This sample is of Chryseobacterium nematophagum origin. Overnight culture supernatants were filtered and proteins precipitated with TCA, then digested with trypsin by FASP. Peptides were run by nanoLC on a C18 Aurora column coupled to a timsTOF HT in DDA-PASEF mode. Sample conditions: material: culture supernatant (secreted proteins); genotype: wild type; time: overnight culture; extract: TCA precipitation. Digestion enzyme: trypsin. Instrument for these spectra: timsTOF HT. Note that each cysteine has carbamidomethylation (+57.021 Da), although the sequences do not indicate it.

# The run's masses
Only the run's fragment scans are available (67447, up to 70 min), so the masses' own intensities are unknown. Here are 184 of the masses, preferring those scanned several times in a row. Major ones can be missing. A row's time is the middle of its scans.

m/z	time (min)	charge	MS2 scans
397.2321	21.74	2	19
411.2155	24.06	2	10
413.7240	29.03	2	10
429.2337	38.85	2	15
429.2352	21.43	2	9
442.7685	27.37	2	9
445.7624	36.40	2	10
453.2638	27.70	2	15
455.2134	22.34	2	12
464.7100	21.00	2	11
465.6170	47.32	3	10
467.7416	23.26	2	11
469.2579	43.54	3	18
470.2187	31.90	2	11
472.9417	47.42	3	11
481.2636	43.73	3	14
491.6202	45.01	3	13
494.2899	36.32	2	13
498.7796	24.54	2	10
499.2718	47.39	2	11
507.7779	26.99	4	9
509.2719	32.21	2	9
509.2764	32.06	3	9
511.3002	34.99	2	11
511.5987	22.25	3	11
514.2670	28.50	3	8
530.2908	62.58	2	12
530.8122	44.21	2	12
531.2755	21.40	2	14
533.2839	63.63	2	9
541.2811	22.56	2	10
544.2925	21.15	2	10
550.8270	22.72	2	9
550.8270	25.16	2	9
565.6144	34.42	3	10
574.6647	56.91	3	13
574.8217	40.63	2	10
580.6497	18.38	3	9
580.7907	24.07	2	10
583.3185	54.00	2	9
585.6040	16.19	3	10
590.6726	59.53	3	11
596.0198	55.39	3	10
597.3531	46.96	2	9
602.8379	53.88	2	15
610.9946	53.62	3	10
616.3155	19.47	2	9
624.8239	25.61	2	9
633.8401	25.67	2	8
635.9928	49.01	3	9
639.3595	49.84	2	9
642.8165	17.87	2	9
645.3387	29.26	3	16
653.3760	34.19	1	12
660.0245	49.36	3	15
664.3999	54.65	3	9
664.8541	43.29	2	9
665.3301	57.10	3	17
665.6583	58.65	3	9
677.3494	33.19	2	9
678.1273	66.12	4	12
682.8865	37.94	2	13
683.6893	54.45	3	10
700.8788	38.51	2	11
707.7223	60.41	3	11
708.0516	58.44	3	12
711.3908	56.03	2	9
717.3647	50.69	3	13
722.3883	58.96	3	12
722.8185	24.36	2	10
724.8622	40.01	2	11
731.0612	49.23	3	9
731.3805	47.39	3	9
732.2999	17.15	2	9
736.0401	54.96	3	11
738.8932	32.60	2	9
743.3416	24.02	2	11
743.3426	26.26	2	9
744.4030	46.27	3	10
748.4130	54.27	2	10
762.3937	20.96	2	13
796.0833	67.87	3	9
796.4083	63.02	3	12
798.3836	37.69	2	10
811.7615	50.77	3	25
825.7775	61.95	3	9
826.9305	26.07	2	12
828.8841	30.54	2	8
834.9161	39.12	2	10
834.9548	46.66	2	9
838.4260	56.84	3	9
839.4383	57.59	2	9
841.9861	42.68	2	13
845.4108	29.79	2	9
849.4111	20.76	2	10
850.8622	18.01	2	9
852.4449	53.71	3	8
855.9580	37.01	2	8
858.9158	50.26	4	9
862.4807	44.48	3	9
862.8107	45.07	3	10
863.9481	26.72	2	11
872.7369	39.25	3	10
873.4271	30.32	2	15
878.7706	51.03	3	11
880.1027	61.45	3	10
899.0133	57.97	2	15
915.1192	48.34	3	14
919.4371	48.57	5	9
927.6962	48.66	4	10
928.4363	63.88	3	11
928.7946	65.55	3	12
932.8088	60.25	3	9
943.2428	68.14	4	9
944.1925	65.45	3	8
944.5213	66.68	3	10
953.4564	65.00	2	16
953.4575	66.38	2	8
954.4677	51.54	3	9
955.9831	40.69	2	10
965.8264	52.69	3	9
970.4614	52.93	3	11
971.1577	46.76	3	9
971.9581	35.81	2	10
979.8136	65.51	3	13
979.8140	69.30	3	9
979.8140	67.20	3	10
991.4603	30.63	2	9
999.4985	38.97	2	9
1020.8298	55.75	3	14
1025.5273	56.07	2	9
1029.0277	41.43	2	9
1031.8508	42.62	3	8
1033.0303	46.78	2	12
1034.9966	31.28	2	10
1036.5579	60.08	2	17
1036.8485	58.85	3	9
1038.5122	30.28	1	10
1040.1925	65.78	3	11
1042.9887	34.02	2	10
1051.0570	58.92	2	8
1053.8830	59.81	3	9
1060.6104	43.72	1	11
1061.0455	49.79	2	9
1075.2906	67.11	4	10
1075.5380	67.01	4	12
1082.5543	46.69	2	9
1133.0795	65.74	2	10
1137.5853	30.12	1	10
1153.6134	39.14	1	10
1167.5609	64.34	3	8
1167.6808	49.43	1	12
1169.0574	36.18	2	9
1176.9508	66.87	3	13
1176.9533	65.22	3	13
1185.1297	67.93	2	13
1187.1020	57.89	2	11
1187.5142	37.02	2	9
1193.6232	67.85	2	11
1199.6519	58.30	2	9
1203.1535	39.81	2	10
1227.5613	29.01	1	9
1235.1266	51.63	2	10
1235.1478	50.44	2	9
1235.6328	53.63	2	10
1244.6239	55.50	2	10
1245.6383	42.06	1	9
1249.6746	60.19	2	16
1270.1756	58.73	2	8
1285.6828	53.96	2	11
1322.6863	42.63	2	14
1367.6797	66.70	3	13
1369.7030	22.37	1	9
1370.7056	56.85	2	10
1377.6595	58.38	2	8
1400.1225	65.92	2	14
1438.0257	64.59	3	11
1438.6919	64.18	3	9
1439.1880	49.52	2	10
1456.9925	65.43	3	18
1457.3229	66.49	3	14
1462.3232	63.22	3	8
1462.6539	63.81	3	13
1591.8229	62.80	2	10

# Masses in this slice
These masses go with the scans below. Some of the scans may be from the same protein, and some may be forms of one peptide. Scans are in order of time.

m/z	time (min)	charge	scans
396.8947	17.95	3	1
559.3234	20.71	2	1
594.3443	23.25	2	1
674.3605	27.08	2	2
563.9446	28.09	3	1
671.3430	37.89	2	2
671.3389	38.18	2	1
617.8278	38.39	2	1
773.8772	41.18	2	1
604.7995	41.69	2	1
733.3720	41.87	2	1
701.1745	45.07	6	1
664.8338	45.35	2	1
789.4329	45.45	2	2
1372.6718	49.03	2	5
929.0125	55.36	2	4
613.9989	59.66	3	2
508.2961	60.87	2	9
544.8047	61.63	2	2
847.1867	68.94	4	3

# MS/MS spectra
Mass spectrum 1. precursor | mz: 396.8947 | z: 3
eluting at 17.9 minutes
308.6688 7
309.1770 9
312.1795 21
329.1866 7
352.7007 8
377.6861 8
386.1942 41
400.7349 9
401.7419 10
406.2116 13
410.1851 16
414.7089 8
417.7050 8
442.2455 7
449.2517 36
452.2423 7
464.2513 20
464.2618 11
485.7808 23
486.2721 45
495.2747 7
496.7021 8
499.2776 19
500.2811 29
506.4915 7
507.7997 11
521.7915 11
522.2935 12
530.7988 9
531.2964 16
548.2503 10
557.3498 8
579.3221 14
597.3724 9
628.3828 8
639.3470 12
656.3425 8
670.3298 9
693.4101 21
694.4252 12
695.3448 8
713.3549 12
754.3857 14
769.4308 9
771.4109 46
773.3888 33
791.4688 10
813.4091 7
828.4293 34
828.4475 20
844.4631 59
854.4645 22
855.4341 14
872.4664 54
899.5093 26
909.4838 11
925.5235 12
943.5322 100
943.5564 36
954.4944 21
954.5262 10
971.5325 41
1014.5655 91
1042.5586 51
Candidates:
1. RTEIRDTVAK: strong, 90%
What each peak is:
- 401.7419: y(7)++
- 500.2811: b(4)
- 771.4109: b(6)
- 872.4664: b(7)
- 971.5325: b(8)
- 486.2721: b(8)++
- 1042.5586: b(9)
- 521.7915: b(9)++
- 1014.5655: y(9)-H2O
- 639.3470: b(5)-NH3
- 754.3857: b(6)-NH3
- 854.4645: b(7)-H2O
- 855.4341: b(7)-NH3
- 954.4944: b(8)-NH3
- 844.4631: a(7)
- 943.5322: a(8)
- 522.2935: b(9)++ M+1

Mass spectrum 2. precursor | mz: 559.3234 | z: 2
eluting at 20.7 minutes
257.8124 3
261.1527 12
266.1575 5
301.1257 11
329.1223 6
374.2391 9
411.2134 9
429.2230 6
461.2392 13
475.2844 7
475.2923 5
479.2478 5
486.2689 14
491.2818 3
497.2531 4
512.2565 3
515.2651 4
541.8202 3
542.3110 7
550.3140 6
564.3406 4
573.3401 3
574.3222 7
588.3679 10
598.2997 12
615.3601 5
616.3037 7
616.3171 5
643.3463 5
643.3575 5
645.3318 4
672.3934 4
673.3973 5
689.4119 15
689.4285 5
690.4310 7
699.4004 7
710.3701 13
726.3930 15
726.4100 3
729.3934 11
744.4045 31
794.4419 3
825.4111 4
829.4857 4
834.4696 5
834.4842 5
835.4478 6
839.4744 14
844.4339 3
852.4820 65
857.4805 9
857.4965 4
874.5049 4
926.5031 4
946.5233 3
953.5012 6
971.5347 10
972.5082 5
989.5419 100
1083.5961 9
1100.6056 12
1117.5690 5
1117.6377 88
Candidates:
1. KHYTLTINK: very strong, 99%
What each peak is:
- 261.1527: y(2)
- 374.2391: y(3)
- 475.2844: y(4)
- 588.3679: y(5)
- 689.4119: y(6)
- 852.4820: y(7)
- 989.5419: y(8)
- 266.1575: b(2)
- 429.2230: b(3)
- 643.3575: b(5)
- 744.4045: b(6)
- 857.4805: b(7)
- 971.5347: b(8)
- 486.2689: b(8)++
- 672.3934: y(6)-NH3
- 834.4696: y(7)-H2O
- 835.4478: y(7)-NH3
- 972.5082: y(8)-NH3
- 411.2134: b(3)-H2O
- 512.2565: b(4)-H2O
- 726.3930: b(6)-H2O
- 839.4744: b(7)-H2O
- 615.3601: a(5)
- 829.4857: a(7)
- 550.3140: precursor-H2O++
- 1117.6377: precursor
- 479.2478: internal YTLT

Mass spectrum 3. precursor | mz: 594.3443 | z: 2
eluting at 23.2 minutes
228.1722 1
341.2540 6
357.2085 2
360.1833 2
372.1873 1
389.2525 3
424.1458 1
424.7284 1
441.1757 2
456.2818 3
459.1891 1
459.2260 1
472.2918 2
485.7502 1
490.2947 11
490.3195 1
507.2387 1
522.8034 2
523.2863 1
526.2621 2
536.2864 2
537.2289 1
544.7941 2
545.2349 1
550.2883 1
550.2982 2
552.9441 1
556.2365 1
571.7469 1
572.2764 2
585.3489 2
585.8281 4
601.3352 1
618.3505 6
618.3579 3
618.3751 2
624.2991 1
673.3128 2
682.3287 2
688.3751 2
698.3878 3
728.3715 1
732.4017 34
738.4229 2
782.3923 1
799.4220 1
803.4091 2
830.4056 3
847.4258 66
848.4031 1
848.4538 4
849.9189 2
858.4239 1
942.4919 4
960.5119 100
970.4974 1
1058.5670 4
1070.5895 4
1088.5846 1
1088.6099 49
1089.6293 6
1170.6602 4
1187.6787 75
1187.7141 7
Candidates:
1. KVLDTQNLEK: weak, 55%
2. VKLDTQNLEK: very weak, 15%
Two adjacent residues could be the other way round.
What each peak is under the best match:
- 732.4017: y(6)
- 847.4258: y(7)
- 960.5119: y(8)
- 228.1722: b(2)
- 341.2540: b(3)
- 456.2818: b(4)
- 799.4220: b(7)
- 830.4056: y(7)-NH3
- 942.4919: y(8)-H2O
- 782.3923: b(7)-NH3
- 585.8281: precursor-NH3++
- 1187.6787: precursor
- 459.1891: internal DTQN

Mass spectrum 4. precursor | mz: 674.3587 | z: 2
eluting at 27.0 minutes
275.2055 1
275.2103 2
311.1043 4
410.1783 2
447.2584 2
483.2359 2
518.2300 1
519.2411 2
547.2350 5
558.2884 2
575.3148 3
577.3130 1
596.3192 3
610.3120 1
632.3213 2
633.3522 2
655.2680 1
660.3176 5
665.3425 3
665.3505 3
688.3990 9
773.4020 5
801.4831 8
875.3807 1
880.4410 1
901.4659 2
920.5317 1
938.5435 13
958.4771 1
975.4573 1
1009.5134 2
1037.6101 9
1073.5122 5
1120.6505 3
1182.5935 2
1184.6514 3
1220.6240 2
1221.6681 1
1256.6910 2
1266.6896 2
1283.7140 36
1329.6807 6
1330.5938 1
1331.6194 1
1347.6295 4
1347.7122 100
Candidates: unassigned

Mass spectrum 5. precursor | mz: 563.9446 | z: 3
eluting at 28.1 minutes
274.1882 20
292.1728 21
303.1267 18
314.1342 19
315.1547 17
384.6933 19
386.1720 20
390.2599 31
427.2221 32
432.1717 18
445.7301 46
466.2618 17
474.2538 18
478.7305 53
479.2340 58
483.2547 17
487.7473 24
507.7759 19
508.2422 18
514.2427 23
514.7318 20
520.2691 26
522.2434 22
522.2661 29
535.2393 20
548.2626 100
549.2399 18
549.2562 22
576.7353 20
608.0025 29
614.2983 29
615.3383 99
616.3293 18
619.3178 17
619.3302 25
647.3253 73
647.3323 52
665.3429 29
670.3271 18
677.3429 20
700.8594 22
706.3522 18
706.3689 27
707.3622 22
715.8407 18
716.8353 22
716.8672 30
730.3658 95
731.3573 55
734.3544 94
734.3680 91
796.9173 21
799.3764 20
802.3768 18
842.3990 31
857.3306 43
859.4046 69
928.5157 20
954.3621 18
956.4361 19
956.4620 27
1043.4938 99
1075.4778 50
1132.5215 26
Candidates:
1. RNNYVSPEDGFHVR: very strong, 99%
What each peak is:
- 274.1882: y(2)
- 615.3383: y(5)
- 730.3658: y(6)
- 859.4046: y(7)
- 956.4620: y(8)
- 478.7305: y(8)++
- 1043.4938: y(9)
- 522.2434: y(9)++
- 548.2626: b(4)
- 647.3253: b(5)
- 734.3544: b(6)
- 1075.4778: b(9)
- 1132.5215: b(10)
- 619.3302: a(5)
- 706.3689: a(6)
- 314.1342: internal SPE
- 479.2340: y(8)++ M+1

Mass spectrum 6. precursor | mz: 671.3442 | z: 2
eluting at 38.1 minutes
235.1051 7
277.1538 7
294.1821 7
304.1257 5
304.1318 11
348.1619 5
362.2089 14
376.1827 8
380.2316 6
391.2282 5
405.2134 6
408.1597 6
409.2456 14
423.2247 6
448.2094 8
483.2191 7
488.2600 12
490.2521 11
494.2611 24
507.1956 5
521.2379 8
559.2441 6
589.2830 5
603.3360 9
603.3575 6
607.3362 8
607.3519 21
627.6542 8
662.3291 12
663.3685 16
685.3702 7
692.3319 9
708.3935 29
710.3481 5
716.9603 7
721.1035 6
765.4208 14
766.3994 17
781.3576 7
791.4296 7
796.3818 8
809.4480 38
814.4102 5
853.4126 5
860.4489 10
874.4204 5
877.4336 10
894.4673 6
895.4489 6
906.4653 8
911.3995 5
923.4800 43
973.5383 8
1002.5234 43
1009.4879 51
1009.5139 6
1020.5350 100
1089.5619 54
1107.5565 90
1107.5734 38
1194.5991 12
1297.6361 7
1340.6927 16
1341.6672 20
Candidates:
1. FSSPNTTLAEFK: very strong, 99%
What each peak is:
- 294.1821: y(2)
- 423.2247: y(3)
- 494.2611: y(4)
- 607.3519: y(5)
- 708.3935: y(6)
- 809.4480: y(7)
- 923.4800: y(8)
- 1020.5350: y(9)
- 1107.5734: y(10)
- 1194.5991: y(11)
- 235.1051: b(2)
- 277.1538: y(2)-NH3
- 405.2134: y(3)-H2O
- 791.4296: y(7)-H2O
- 906.4653: y(8)-NH3
- 1002.5234: y(9)-H2O
- 1089.5619: y(10)-H2O
- 589.2830: y(11)-NH3++
- 304.1318: b(3)-H2O
- 662.3291: precursor-H2O++
- 1341.6672: precursor

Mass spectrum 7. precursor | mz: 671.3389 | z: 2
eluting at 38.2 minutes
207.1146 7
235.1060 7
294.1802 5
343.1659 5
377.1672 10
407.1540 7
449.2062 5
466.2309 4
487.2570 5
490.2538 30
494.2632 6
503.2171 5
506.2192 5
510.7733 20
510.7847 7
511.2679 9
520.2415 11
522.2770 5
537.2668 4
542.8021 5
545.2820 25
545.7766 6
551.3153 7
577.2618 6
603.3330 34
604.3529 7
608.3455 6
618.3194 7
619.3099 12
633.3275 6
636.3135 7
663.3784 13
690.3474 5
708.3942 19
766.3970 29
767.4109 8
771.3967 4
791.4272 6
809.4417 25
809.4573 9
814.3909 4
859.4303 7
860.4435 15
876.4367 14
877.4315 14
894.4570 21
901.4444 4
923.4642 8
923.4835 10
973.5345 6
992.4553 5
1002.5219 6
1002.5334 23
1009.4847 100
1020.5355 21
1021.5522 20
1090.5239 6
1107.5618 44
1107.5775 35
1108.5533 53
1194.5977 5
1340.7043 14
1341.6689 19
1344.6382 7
Same precursor as scan 6 and at about the same time. The peaks in common include that scan's y(2), y(4), y(6), y(7), y(8), y(9), y(10) and y(11).
Candidates:
1. FSSPNTTLAEFK: very strong, 99%
What each peak is:
- 294.1802: y(2)
- 494.2632: y(4)
- 708.3942: y(6)
- 809.4417: y(7)
- 923.4835: y(8)
- 1020.5355: y(9)
- 510.7733: y(9)++
- 1107.5618: y(10)
- 1194.5977: y(11)
- 235.1060: b(2)
- 791.4272: y(7)-H2O
- 1002.5219: y(9)-H2O
- 1090.5239: y(10)-NH3
- 545.2820: y(10)-H2O++
- 545.7766: y(10)-NH3++
- 901.4444: b(9)-H2O
- 207.1146: a(2)
- 1341.6689: precursor

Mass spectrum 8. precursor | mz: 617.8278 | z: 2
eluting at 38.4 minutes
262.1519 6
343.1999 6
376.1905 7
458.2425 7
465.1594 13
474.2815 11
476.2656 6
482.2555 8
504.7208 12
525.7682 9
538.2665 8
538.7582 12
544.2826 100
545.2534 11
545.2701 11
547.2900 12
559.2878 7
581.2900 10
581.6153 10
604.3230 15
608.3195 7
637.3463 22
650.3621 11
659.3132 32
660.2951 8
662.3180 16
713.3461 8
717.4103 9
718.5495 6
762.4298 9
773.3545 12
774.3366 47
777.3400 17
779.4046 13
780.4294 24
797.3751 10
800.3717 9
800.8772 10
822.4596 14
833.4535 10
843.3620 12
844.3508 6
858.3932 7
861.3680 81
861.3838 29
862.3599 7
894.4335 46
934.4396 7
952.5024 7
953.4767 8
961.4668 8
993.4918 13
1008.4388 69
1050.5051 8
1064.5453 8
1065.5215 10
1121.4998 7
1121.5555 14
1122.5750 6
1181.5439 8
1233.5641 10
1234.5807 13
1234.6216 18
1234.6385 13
Candidates:
1. IGAVDESFAIGR: strong, 90%
What each peak is:
- 650.3621: y(6)
- 779.4046: y(7)
- 894.4335: y(8)
- 993.4918: y(9)
- 1064.5453: y(10)
- 1121.5555: y(11)
- 1234.6385: precursor

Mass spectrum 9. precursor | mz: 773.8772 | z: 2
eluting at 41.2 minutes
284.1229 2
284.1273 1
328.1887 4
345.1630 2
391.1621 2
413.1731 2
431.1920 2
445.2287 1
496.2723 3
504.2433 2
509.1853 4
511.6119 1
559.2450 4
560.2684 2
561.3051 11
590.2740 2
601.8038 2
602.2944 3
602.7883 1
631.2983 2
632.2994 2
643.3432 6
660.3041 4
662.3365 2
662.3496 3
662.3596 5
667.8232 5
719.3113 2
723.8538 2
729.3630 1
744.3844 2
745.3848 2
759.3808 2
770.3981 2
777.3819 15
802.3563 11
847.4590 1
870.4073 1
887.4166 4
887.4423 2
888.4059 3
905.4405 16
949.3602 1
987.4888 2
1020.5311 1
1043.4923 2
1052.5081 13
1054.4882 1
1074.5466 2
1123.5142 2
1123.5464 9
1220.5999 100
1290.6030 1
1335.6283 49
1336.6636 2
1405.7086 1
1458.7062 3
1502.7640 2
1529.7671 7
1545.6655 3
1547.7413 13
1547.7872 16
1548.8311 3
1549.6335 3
Candidates:
1. EFNIQIPDDQAEK: strong, 90%
What each peak is:
- 590.2740: y(5)
- 802.3563: y(7)
- 1043.4923: y(9)
- 391.1621: b(3)
- 504.2433: b(4)
- 632.2994: b(5)
- 745.3848: b(6)
- 1054.4882: b(9)-H2O
Looks chimeric with: VIDPAFQDTPMSVK, 2+, precursor 774.40. Ions: b(5) 496.2723, y(5) 561.3051, b(6) 643.3432, y(6) 662.3496, y(7) 777.3819, y(8) 905.4405, y(9) 1052.5081, y(10) 1123.5464, y(11) 1220.5999, y(12) 1335.6283

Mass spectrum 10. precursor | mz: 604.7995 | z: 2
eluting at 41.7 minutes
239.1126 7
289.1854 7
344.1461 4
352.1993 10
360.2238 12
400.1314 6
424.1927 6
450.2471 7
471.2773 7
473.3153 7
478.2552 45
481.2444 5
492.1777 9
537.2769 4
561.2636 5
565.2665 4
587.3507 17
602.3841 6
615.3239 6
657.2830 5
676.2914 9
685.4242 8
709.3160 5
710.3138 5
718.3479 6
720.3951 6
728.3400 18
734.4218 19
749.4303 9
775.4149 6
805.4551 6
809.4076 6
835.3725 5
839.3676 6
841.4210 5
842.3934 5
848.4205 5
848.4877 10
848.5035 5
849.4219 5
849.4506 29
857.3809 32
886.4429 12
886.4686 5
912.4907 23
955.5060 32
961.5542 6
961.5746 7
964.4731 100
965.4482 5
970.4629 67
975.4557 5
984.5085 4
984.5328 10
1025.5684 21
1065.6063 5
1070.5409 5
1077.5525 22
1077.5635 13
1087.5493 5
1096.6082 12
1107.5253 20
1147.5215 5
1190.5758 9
Candidates:
1. MLDDFNIAAAK: very strong, 99%
What each peak is:
- 289.1854: y(3)
- 360.2238: y(4)
- 473.3153: y(5)
- 587.3507: y(6)
- 734.4218: y(7)
- 849.4506: y(8)
- 964.4731: y(9)
- 1077.5525: y(10)
- 344.1461: internal LDD
Looks chimeric with: IAIYM[Oxidation]IQTIK, 2+, precursor 605.35. Ions: y(5) 602.3841, y(7) 912.4907, y(8) 1025.5684, y(9) 1096.6082

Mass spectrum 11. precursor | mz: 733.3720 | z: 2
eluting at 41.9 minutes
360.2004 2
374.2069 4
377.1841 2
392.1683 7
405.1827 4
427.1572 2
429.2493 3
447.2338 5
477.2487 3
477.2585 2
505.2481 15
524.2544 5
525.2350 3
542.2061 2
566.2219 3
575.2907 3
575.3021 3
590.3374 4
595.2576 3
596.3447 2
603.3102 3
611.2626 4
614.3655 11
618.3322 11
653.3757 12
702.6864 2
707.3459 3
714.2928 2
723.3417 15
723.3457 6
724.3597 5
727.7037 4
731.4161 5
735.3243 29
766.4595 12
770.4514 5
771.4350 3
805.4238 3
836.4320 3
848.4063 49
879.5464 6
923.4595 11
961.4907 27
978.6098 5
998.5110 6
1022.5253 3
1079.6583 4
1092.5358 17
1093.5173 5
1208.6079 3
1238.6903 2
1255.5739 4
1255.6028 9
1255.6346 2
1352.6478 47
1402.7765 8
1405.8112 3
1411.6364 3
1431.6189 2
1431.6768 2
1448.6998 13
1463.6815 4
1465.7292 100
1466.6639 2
Candidates:
1. LPYMIICQSGGAR: very strong, 99%
What each peak is:
- 360.2004: y(4)
- 447.2338: y(5)
- 575.2907: y(6)
- 735.3243: y(7)
- 848.4063: y(8)
- 961.4907: y(9)
- 1092.5358: y(10)
- 1255.6028: y(11)
- 1352.6478: y(12)
- 374.2069: b(3)
- 505.2481: b(4)
- 618.3322: b(5)
- 731.4161: b(6)
- 590.3374: a(5)
- 724.3597: precursor-H2O++
- 1465.7292: precursor

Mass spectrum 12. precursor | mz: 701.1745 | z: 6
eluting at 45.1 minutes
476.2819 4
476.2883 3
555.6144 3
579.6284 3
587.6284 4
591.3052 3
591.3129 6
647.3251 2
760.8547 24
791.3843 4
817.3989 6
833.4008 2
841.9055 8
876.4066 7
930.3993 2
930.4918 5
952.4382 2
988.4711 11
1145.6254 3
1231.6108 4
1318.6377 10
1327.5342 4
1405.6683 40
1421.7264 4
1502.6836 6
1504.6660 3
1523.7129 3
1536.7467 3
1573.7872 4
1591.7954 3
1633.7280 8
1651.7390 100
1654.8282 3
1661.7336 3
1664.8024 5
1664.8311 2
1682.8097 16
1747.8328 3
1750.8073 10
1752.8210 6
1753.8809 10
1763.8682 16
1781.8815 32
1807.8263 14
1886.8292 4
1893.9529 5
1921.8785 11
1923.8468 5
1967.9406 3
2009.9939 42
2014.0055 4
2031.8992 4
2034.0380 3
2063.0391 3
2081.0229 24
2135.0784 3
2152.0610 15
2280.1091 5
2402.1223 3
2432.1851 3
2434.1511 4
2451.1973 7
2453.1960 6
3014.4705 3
Candidates: unknown

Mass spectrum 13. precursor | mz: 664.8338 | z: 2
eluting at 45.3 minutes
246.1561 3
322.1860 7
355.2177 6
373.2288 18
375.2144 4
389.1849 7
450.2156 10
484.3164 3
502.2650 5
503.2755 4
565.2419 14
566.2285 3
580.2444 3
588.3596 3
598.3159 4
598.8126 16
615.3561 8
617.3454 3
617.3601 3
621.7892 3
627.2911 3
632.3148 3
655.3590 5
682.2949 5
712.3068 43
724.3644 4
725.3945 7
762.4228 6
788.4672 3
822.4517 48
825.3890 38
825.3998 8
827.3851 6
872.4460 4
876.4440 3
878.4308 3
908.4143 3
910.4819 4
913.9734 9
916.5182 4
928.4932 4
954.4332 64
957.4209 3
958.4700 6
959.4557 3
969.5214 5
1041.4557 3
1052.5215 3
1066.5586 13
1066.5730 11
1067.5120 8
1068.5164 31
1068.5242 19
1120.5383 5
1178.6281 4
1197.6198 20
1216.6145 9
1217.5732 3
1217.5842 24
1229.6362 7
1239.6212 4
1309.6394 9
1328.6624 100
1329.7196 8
Candidates: no reliable match
Several fragments fit a peptide of similar m/z: MKIELFDMSGR, 2+, precursor 663.83. Ions: b(3) 373.2288, y(4) 450.2156, y(5) 565.2419, b(5) 615.3561, y(6) 712.3068, b(6) 762.4228, y(7) 825.3890, y(8) 954.4332, y(9) 1067.5120

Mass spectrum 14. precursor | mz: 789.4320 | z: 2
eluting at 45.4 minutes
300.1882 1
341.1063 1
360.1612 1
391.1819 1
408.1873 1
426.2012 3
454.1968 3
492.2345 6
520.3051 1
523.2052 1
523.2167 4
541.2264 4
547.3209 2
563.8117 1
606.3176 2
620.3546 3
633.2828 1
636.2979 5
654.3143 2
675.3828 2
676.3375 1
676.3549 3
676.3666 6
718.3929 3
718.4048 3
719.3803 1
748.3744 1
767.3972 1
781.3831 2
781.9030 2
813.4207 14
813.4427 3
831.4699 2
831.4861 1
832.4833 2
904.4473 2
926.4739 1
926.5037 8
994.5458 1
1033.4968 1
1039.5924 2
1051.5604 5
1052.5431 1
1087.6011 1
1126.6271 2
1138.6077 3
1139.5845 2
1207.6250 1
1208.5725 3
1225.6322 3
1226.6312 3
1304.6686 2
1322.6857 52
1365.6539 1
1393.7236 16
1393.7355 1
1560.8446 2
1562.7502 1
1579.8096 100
Candidates:
1. ALAPSSGYLLITEDK: very strong, 99%
What each peak is:
- 391.1819: y(3)
- 492.2345: y(4)
- 718.3929: y(6)
- 831.4861: y(7)
- 994.5458: y(8)
- 1051.5604: y(9)
- 1138.6077: y(10)
- 1225.6322: y(11)
- 1322.6857: y(12)
- 1393.7236: y(13)
- 1207.6250: y(11)-H2O
- 1304.6686: y(12)-H2O
- 1226.6312: y(11) M+1

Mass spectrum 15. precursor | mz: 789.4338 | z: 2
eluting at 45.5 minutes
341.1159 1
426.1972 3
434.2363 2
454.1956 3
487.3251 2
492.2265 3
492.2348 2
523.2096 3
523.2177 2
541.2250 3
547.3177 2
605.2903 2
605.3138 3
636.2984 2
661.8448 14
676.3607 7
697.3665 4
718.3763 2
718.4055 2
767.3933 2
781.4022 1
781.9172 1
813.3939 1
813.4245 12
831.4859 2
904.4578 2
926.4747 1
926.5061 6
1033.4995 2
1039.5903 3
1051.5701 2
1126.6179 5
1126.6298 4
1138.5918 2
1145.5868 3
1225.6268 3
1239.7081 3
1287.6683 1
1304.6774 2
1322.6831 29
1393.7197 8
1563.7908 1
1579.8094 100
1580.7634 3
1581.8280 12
The same precursor as scan 14 and at about the same time. The peaks in common include scan 14's y(4), y(6), y(7), y(9), y(10), y(11), y(12) and y(13).
Candidates:
1. ALAPSSGYLLITEDK: very strong, 99%
What each peak is:
- 492.2265: y(4)
- 605.3138: y(5)
- 718.4055: y(6)
- 831.4859: y(7)
- 1051.5701: y(9)
- 1138.5918: y(10)
- 1225.6268: y(11)
- 1322.6831: y(12)
- 661.8448: y(12)++
- 1393.7197: y(13)
- 697.3665: y(13)++
- 1304.6774: y(12)-H2O
- 605.2903: internal PSSGYL

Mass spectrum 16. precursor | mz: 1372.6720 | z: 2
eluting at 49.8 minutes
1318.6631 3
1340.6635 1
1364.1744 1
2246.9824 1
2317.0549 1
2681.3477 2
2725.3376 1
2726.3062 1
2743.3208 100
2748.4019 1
Candidates: no confident match

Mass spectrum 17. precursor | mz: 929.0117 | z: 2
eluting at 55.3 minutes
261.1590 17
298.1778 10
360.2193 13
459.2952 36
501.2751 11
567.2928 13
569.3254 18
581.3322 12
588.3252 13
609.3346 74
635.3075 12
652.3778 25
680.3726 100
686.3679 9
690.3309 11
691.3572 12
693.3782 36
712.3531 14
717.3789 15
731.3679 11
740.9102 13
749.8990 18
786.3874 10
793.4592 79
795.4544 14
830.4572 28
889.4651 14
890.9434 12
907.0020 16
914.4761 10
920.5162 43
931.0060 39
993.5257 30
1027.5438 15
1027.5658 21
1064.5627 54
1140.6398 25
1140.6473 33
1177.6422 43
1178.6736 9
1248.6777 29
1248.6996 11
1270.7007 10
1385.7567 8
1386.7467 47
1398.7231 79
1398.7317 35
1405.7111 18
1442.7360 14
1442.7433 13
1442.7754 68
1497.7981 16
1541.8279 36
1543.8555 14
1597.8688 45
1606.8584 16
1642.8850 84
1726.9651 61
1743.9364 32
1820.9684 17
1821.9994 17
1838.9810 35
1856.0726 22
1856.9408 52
Candidates:
1. ITTVGHAIAYIEEVVNK: very strong, 99%
What each peak is:
- 261.1590: y(2)
- 360.2193: y(3)
- 459.2952: y(4)
- 588.3252: y(5)
- 717.3789: y(6)
- 830.4572: y(7)
- 993.5257: y(8)
- 1064.5627: y(9)
- 1177.6422: y(10)
- 1248.6777: y(11)
- 1385.7567: y(12)
- 693.3782: y(12)++
- 1442.7754: y(13)
- 1541.8279: y(14)
- 1642.8850: y(15)
- 1743.9364: y(16)
- 609.3346: b(6)
- 680.3726: b(7)
- 793.4592: b(8)
- 1027.5658: b(10)
- 1140.6398: b(11)
- 1398.7231: b(13)
- 1497.7981: b(14)
- 298.1778: b(3)-H2O
- 652.3778: a(7)

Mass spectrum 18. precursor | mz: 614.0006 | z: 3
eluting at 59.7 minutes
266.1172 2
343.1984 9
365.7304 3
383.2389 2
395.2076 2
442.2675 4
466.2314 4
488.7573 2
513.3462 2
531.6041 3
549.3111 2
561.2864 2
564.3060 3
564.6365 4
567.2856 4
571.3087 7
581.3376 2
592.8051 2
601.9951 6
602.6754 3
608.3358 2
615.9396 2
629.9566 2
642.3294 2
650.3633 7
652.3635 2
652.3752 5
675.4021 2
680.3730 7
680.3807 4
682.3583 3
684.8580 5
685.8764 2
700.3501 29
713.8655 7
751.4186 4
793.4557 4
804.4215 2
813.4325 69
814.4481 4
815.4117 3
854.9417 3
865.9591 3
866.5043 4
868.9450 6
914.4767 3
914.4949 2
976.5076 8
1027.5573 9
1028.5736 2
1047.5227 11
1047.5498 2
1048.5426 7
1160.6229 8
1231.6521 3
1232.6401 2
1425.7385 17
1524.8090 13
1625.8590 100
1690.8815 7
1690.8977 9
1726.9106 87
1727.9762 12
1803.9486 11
Relative to scan 17, this peptide measures about 17.03 Da lighter. Recurring here: that scan's b(7), b(8) and b(10). Moved by the same mass: that scan's y(3) to 343.1984, y(4) to 442.2675, y(5) to 571.3087, y(6) to 700.3501, y(7) to 813.4325.
Candidates:
1. ITTVGHAIAYIEEVVN[Ammonia-loss]K: moderate, 75%
What each peak is:
- 343.1984: y(3)
- 442.2675: y(4)
- 571.3087: y(5)
- 700.3501: y(6)
- 813.4325: y(7)
- 976.5076: y(8)
- 488.7573: y(8)++
- 1047.5227: y(9)
- 1160.6229: y(10)
- 1231.6521: y(11)
- 684.8580: y(12)++
- 1425.7385: y(13)
- 1524.8090: y(14)
- 1625.8590: y(15)
- 1726.9106: y(16)
- 680.3730: b(7)
- 793.4557: b(8)
- 1027.5573: b(10)
- 804.4215: y(15)-H2O++
- 854.9417: y(16)-H2O++
- 652.3752: a(7)

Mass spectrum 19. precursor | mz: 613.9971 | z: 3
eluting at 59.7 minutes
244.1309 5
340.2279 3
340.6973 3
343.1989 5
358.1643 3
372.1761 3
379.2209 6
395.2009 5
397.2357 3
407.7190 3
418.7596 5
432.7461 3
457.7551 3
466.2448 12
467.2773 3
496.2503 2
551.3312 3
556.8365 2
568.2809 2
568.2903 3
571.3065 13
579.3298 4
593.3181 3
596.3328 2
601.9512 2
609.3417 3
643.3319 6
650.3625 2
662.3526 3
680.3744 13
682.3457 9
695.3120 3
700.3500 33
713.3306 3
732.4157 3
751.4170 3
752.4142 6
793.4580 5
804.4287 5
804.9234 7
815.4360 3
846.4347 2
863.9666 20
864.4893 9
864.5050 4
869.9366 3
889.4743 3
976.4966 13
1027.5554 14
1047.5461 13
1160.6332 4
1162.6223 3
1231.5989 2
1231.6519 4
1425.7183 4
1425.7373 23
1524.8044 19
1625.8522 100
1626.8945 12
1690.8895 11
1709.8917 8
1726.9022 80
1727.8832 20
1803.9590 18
Against scan 17, the neutral mass is about 17.04 Da lighter. The peaks in common include scan 17's b(6), b(7), b(8) and b(10). Moved by the same mass: that scan's y(6) to 700.3500, y(8) to 976.4966, y(9) to 1047.5461, y(11) to 1231.6519, y(13) to 1425.7373.
Candidates:
1. ITTVGHAIAYIEEVVN[Ammonia-loss]K: moderate, 75%
What each peak is:
- 244.1309: y(2)
- 343.1989: y(3)
- 571.3065: y(5)
- 700.3500: y(6)
- 976.4966: y(8)
- 1047.5461: y(9)
- 1160.6332: y(10)
- 1231.6519: y(11)
- 1425.7373: y(13)
- 1524.8044: y(14)
- 1625.8522: y(15)
- 1726.9022: y(16)
- 863.9666: y(16)++
- 609.3417: b(6)
- 680.3744: b(7)
- 793.4580: b(8)
- 397.2357: b(8)++
- 864.4893: b(9)
- 432.7461: b(9)++
- 1027.5554: b(10)
- 682.3457: y(6)-H2O
- 804.4287: y(15)-H2O++
- 804.9234: y(15)-NH3++
- 1709.8917: y(16)-NH3
- 662.3526: b(7)-H2O
- 372.1761: internal IEE
- 395.2009: internal TVGH

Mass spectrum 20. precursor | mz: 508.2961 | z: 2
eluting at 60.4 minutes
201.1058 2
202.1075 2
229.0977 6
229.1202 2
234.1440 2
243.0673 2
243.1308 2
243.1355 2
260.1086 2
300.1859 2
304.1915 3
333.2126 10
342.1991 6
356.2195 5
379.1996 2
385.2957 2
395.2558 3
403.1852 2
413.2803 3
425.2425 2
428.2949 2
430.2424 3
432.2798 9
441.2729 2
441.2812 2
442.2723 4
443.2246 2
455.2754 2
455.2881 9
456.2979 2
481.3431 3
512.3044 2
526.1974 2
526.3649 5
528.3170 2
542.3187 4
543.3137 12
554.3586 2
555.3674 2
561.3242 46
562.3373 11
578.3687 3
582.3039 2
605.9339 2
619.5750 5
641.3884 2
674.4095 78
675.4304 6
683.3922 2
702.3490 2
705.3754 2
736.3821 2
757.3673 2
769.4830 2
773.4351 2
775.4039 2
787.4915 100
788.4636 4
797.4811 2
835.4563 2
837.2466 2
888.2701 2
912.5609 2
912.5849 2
Candidates: no reliable match

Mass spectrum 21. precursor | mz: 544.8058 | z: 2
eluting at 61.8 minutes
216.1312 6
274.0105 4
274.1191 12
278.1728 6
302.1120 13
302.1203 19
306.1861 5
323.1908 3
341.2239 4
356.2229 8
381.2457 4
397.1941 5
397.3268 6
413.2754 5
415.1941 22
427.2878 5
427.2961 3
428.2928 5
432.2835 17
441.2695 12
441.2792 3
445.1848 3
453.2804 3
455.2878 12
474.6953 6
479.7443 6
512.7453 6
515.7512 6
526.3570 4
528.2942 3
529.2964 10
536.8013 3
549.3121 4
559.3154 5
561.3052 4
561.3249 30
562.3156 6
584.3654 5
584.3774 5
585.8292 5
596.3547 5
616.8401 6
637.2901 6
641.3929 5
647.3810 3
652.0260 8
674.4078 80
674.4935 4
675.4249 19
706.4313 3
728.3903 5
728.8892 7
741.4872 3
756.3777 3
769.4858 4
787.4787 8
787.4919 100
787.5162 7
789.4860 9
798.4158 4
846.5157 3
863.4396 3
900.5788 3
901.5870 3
Candidates: no reliable match

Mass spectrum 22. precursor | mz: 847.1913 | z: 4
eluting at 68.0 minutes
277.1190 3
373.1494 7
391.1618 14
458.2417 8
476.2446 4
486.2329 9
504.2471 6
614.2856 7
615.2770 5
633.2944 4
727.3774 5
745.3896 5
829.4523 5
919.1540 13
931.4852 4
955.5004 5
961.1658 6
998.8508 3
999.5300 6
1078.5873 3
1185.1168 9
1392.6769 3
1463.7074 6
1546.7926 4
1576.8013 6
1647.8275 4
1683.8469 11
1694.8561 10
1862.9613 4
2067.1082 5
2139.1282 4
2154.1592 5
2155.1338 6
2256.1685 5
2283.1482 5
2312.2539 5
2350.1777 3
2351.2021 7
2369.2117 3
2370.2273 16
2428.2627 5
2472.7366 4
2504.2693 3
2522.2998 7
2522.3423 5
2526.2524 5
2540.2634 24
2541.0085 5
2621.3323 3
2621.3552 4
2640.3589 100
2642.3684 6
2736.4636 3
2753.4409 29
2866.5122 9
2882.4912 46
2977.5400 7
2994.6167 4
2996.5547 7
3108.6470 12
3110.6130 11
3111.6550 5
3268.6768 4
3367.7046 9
Candidates:
1. EFNIQIPDDQAEKITTVGHAIAYIEEVVNK isolated at M+1: weak, 60%
What each peak is:
- 2428.2627: y(22)
- 2640.3589: y(24)
- 2753.4409: y(25)
- 961.1658: y(26)+++
- 2994.6167: y(27)
- 998.8508: y(27)+++
- 3108.6470: y(28)
- 277.1190: b(2)
- 391.1618: b(3)
- 504.2471: b(4)
- 745.3896: b(6)
- 1463.7074: b(26)++
- 2526.2524: y(23)-NH3
- 2736.4636: y(25)-NH3
- 2977.5400: y(27)-NH3
- 373.1494: b(3)-H2O
- 486.2329: b(4)-H2O
- 614.2856: b(5)-H2O
- 615.2770: b(5)-NH3
- 727.3774: b(6)-H2O

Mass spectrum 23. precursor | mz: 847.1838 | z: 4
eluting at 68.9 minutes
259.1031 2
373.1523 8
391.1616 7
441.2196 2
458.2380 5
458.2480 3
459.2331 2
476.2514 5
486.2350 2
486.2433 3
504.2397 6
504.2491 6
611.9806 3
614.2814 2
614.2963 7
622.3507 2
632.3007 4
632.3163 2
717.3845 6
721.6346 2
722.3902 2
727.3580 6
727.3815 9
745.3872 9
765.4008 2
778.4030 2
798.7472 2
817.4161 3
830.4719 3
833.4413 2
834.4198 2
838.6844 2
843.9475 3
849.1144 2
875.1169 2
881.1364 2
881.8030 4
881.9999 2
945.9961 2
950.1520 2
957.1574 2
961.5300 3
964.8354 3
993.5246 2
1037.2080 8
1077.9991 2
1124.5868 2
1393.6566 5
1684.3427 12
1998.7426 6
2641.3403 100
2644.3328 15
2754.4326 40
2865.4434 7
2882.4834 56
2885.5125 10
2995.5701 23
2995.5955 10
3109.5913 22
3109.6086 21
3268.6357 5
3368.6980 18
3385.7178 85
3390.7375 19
Against scan 17, the neutral mass is about 1528.70 Da heavier. Shared peaks include scan 17's y(6), y(7) and y(8).
Candidates:
1. EFNIQIPDDQ[Deamidated]AEKITTVGHAIAYIEEVVNK: weak, 55%
2. EFNIQIPDDQAEKITTVGHAIAYIEEVVNK isolated at M+1: very weak, 5%
The 1 Da shift has two readings: isotope or deamidation.
What each peak is under the best match:
- 717.3845: y(6)
- 830.4719: y(7)
- 993.5246: y(8)
- 2641.3403: y(24)
- 2754.4326: y(25)
- 2882.4834: y(26)
- 2995.5701: y(27)
- 3109.6086: y(28)
- 1037.2080: y(28)+++
- 391.1616: b(3)
- 504.2491: b(4)
- 632.3007: b(5)
- 745.3872: b(6)
- 2865.4434: y(26)-NH3
- 259.1031: b(2)-H2O
- 373.1523: b(3)-H2O
- 486.2350: b(4)-H2O
- 614.2963: b(5)-H2O
- 727.3815: b(6)-H2O
- 476.2514: a(4)
- 3385.7178: precursor

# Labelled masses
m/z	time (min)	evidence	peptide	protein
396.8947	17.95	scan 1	RTEIRDTVAK	accD
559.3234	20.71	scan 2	KHYTLTINK	WG repeat-containing protein (A0A3M7LFH4)
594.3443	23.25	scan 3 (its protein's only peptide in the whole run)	KVLDTQNLEK (uncertain)	Alpha/beta hydrolase (A0A3M7L5Z1), if the peptide is right (rests on one peptide)
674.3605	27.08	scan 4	unassigned	-
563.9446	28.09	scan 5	RNNYVSPEDGFHVR	accD
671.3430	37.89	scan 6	FSSPNTTLAEFK	DUF5689 domain-containing protein (A0A3M7LE35)
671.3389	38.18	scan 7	FSSPNTTLAEFK	DUF5689 domain-containing protein (A0A3M7LE35)
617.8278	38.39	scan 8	IGAVDESFAIGR	DUF5689 domain-containing protein (A0A3M7LE35)
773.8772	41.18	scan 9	EFNIQIPDDQAEK	acpP
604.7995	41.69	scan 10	MLDDFNIAAAK	SnoaL-like domain-containing protein (A0A3M7LCG9)
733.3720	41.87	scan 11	LPYMIICQSGGAR	accD
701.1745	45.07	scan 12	unassigned	-
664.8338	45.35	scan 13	unassigned	-
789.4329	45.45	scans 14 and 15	ALAPSSGYLLITEDK	DUF5689 domain-containing protein (A0A3M7LE35)
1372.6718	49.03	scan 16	unassigned	-
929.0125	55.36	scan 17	ITTVGHAIAYIEEVVNK	acpP
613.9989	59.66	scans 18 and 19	ITTVGHAIAYIEEVVN[Ammonia-loss]K (uncertain)	acpP, if the peptide is right
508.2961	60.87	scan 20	unassigned	-
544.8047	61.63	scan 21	unassigned	-
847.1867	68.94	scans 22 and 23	EFNIQIPDDQAEKITTVGHAIAYIEEVVNK isolated at M+1 (uncertain)	acpP, if the peptide is right

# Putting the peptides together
- Scans 1, 5 and 11: 3 peptides of Acetyl-coenzyme A carboxylase carboxyl transferase subunit beta (accD, A0A3M7LE86). These scans cover residues 44-57, 157-169 and 266-275 of its 284 residues.
- Scans 6, 7, 8, 14 and 15: 3 peptides of DUF5689 domain-containing protein (D1632_03220, A0A3M7LE35). These scans cover residues 40-66 and 135-146 of its 436 residues.
- Scans 9 and 17: 2 peptides of Acyl carrier protein (acpP, A0A3M7TKA1). These scans cover residues 50-79 of its 79 residues. Scans 18, 19, 22 and 23 may belong here too.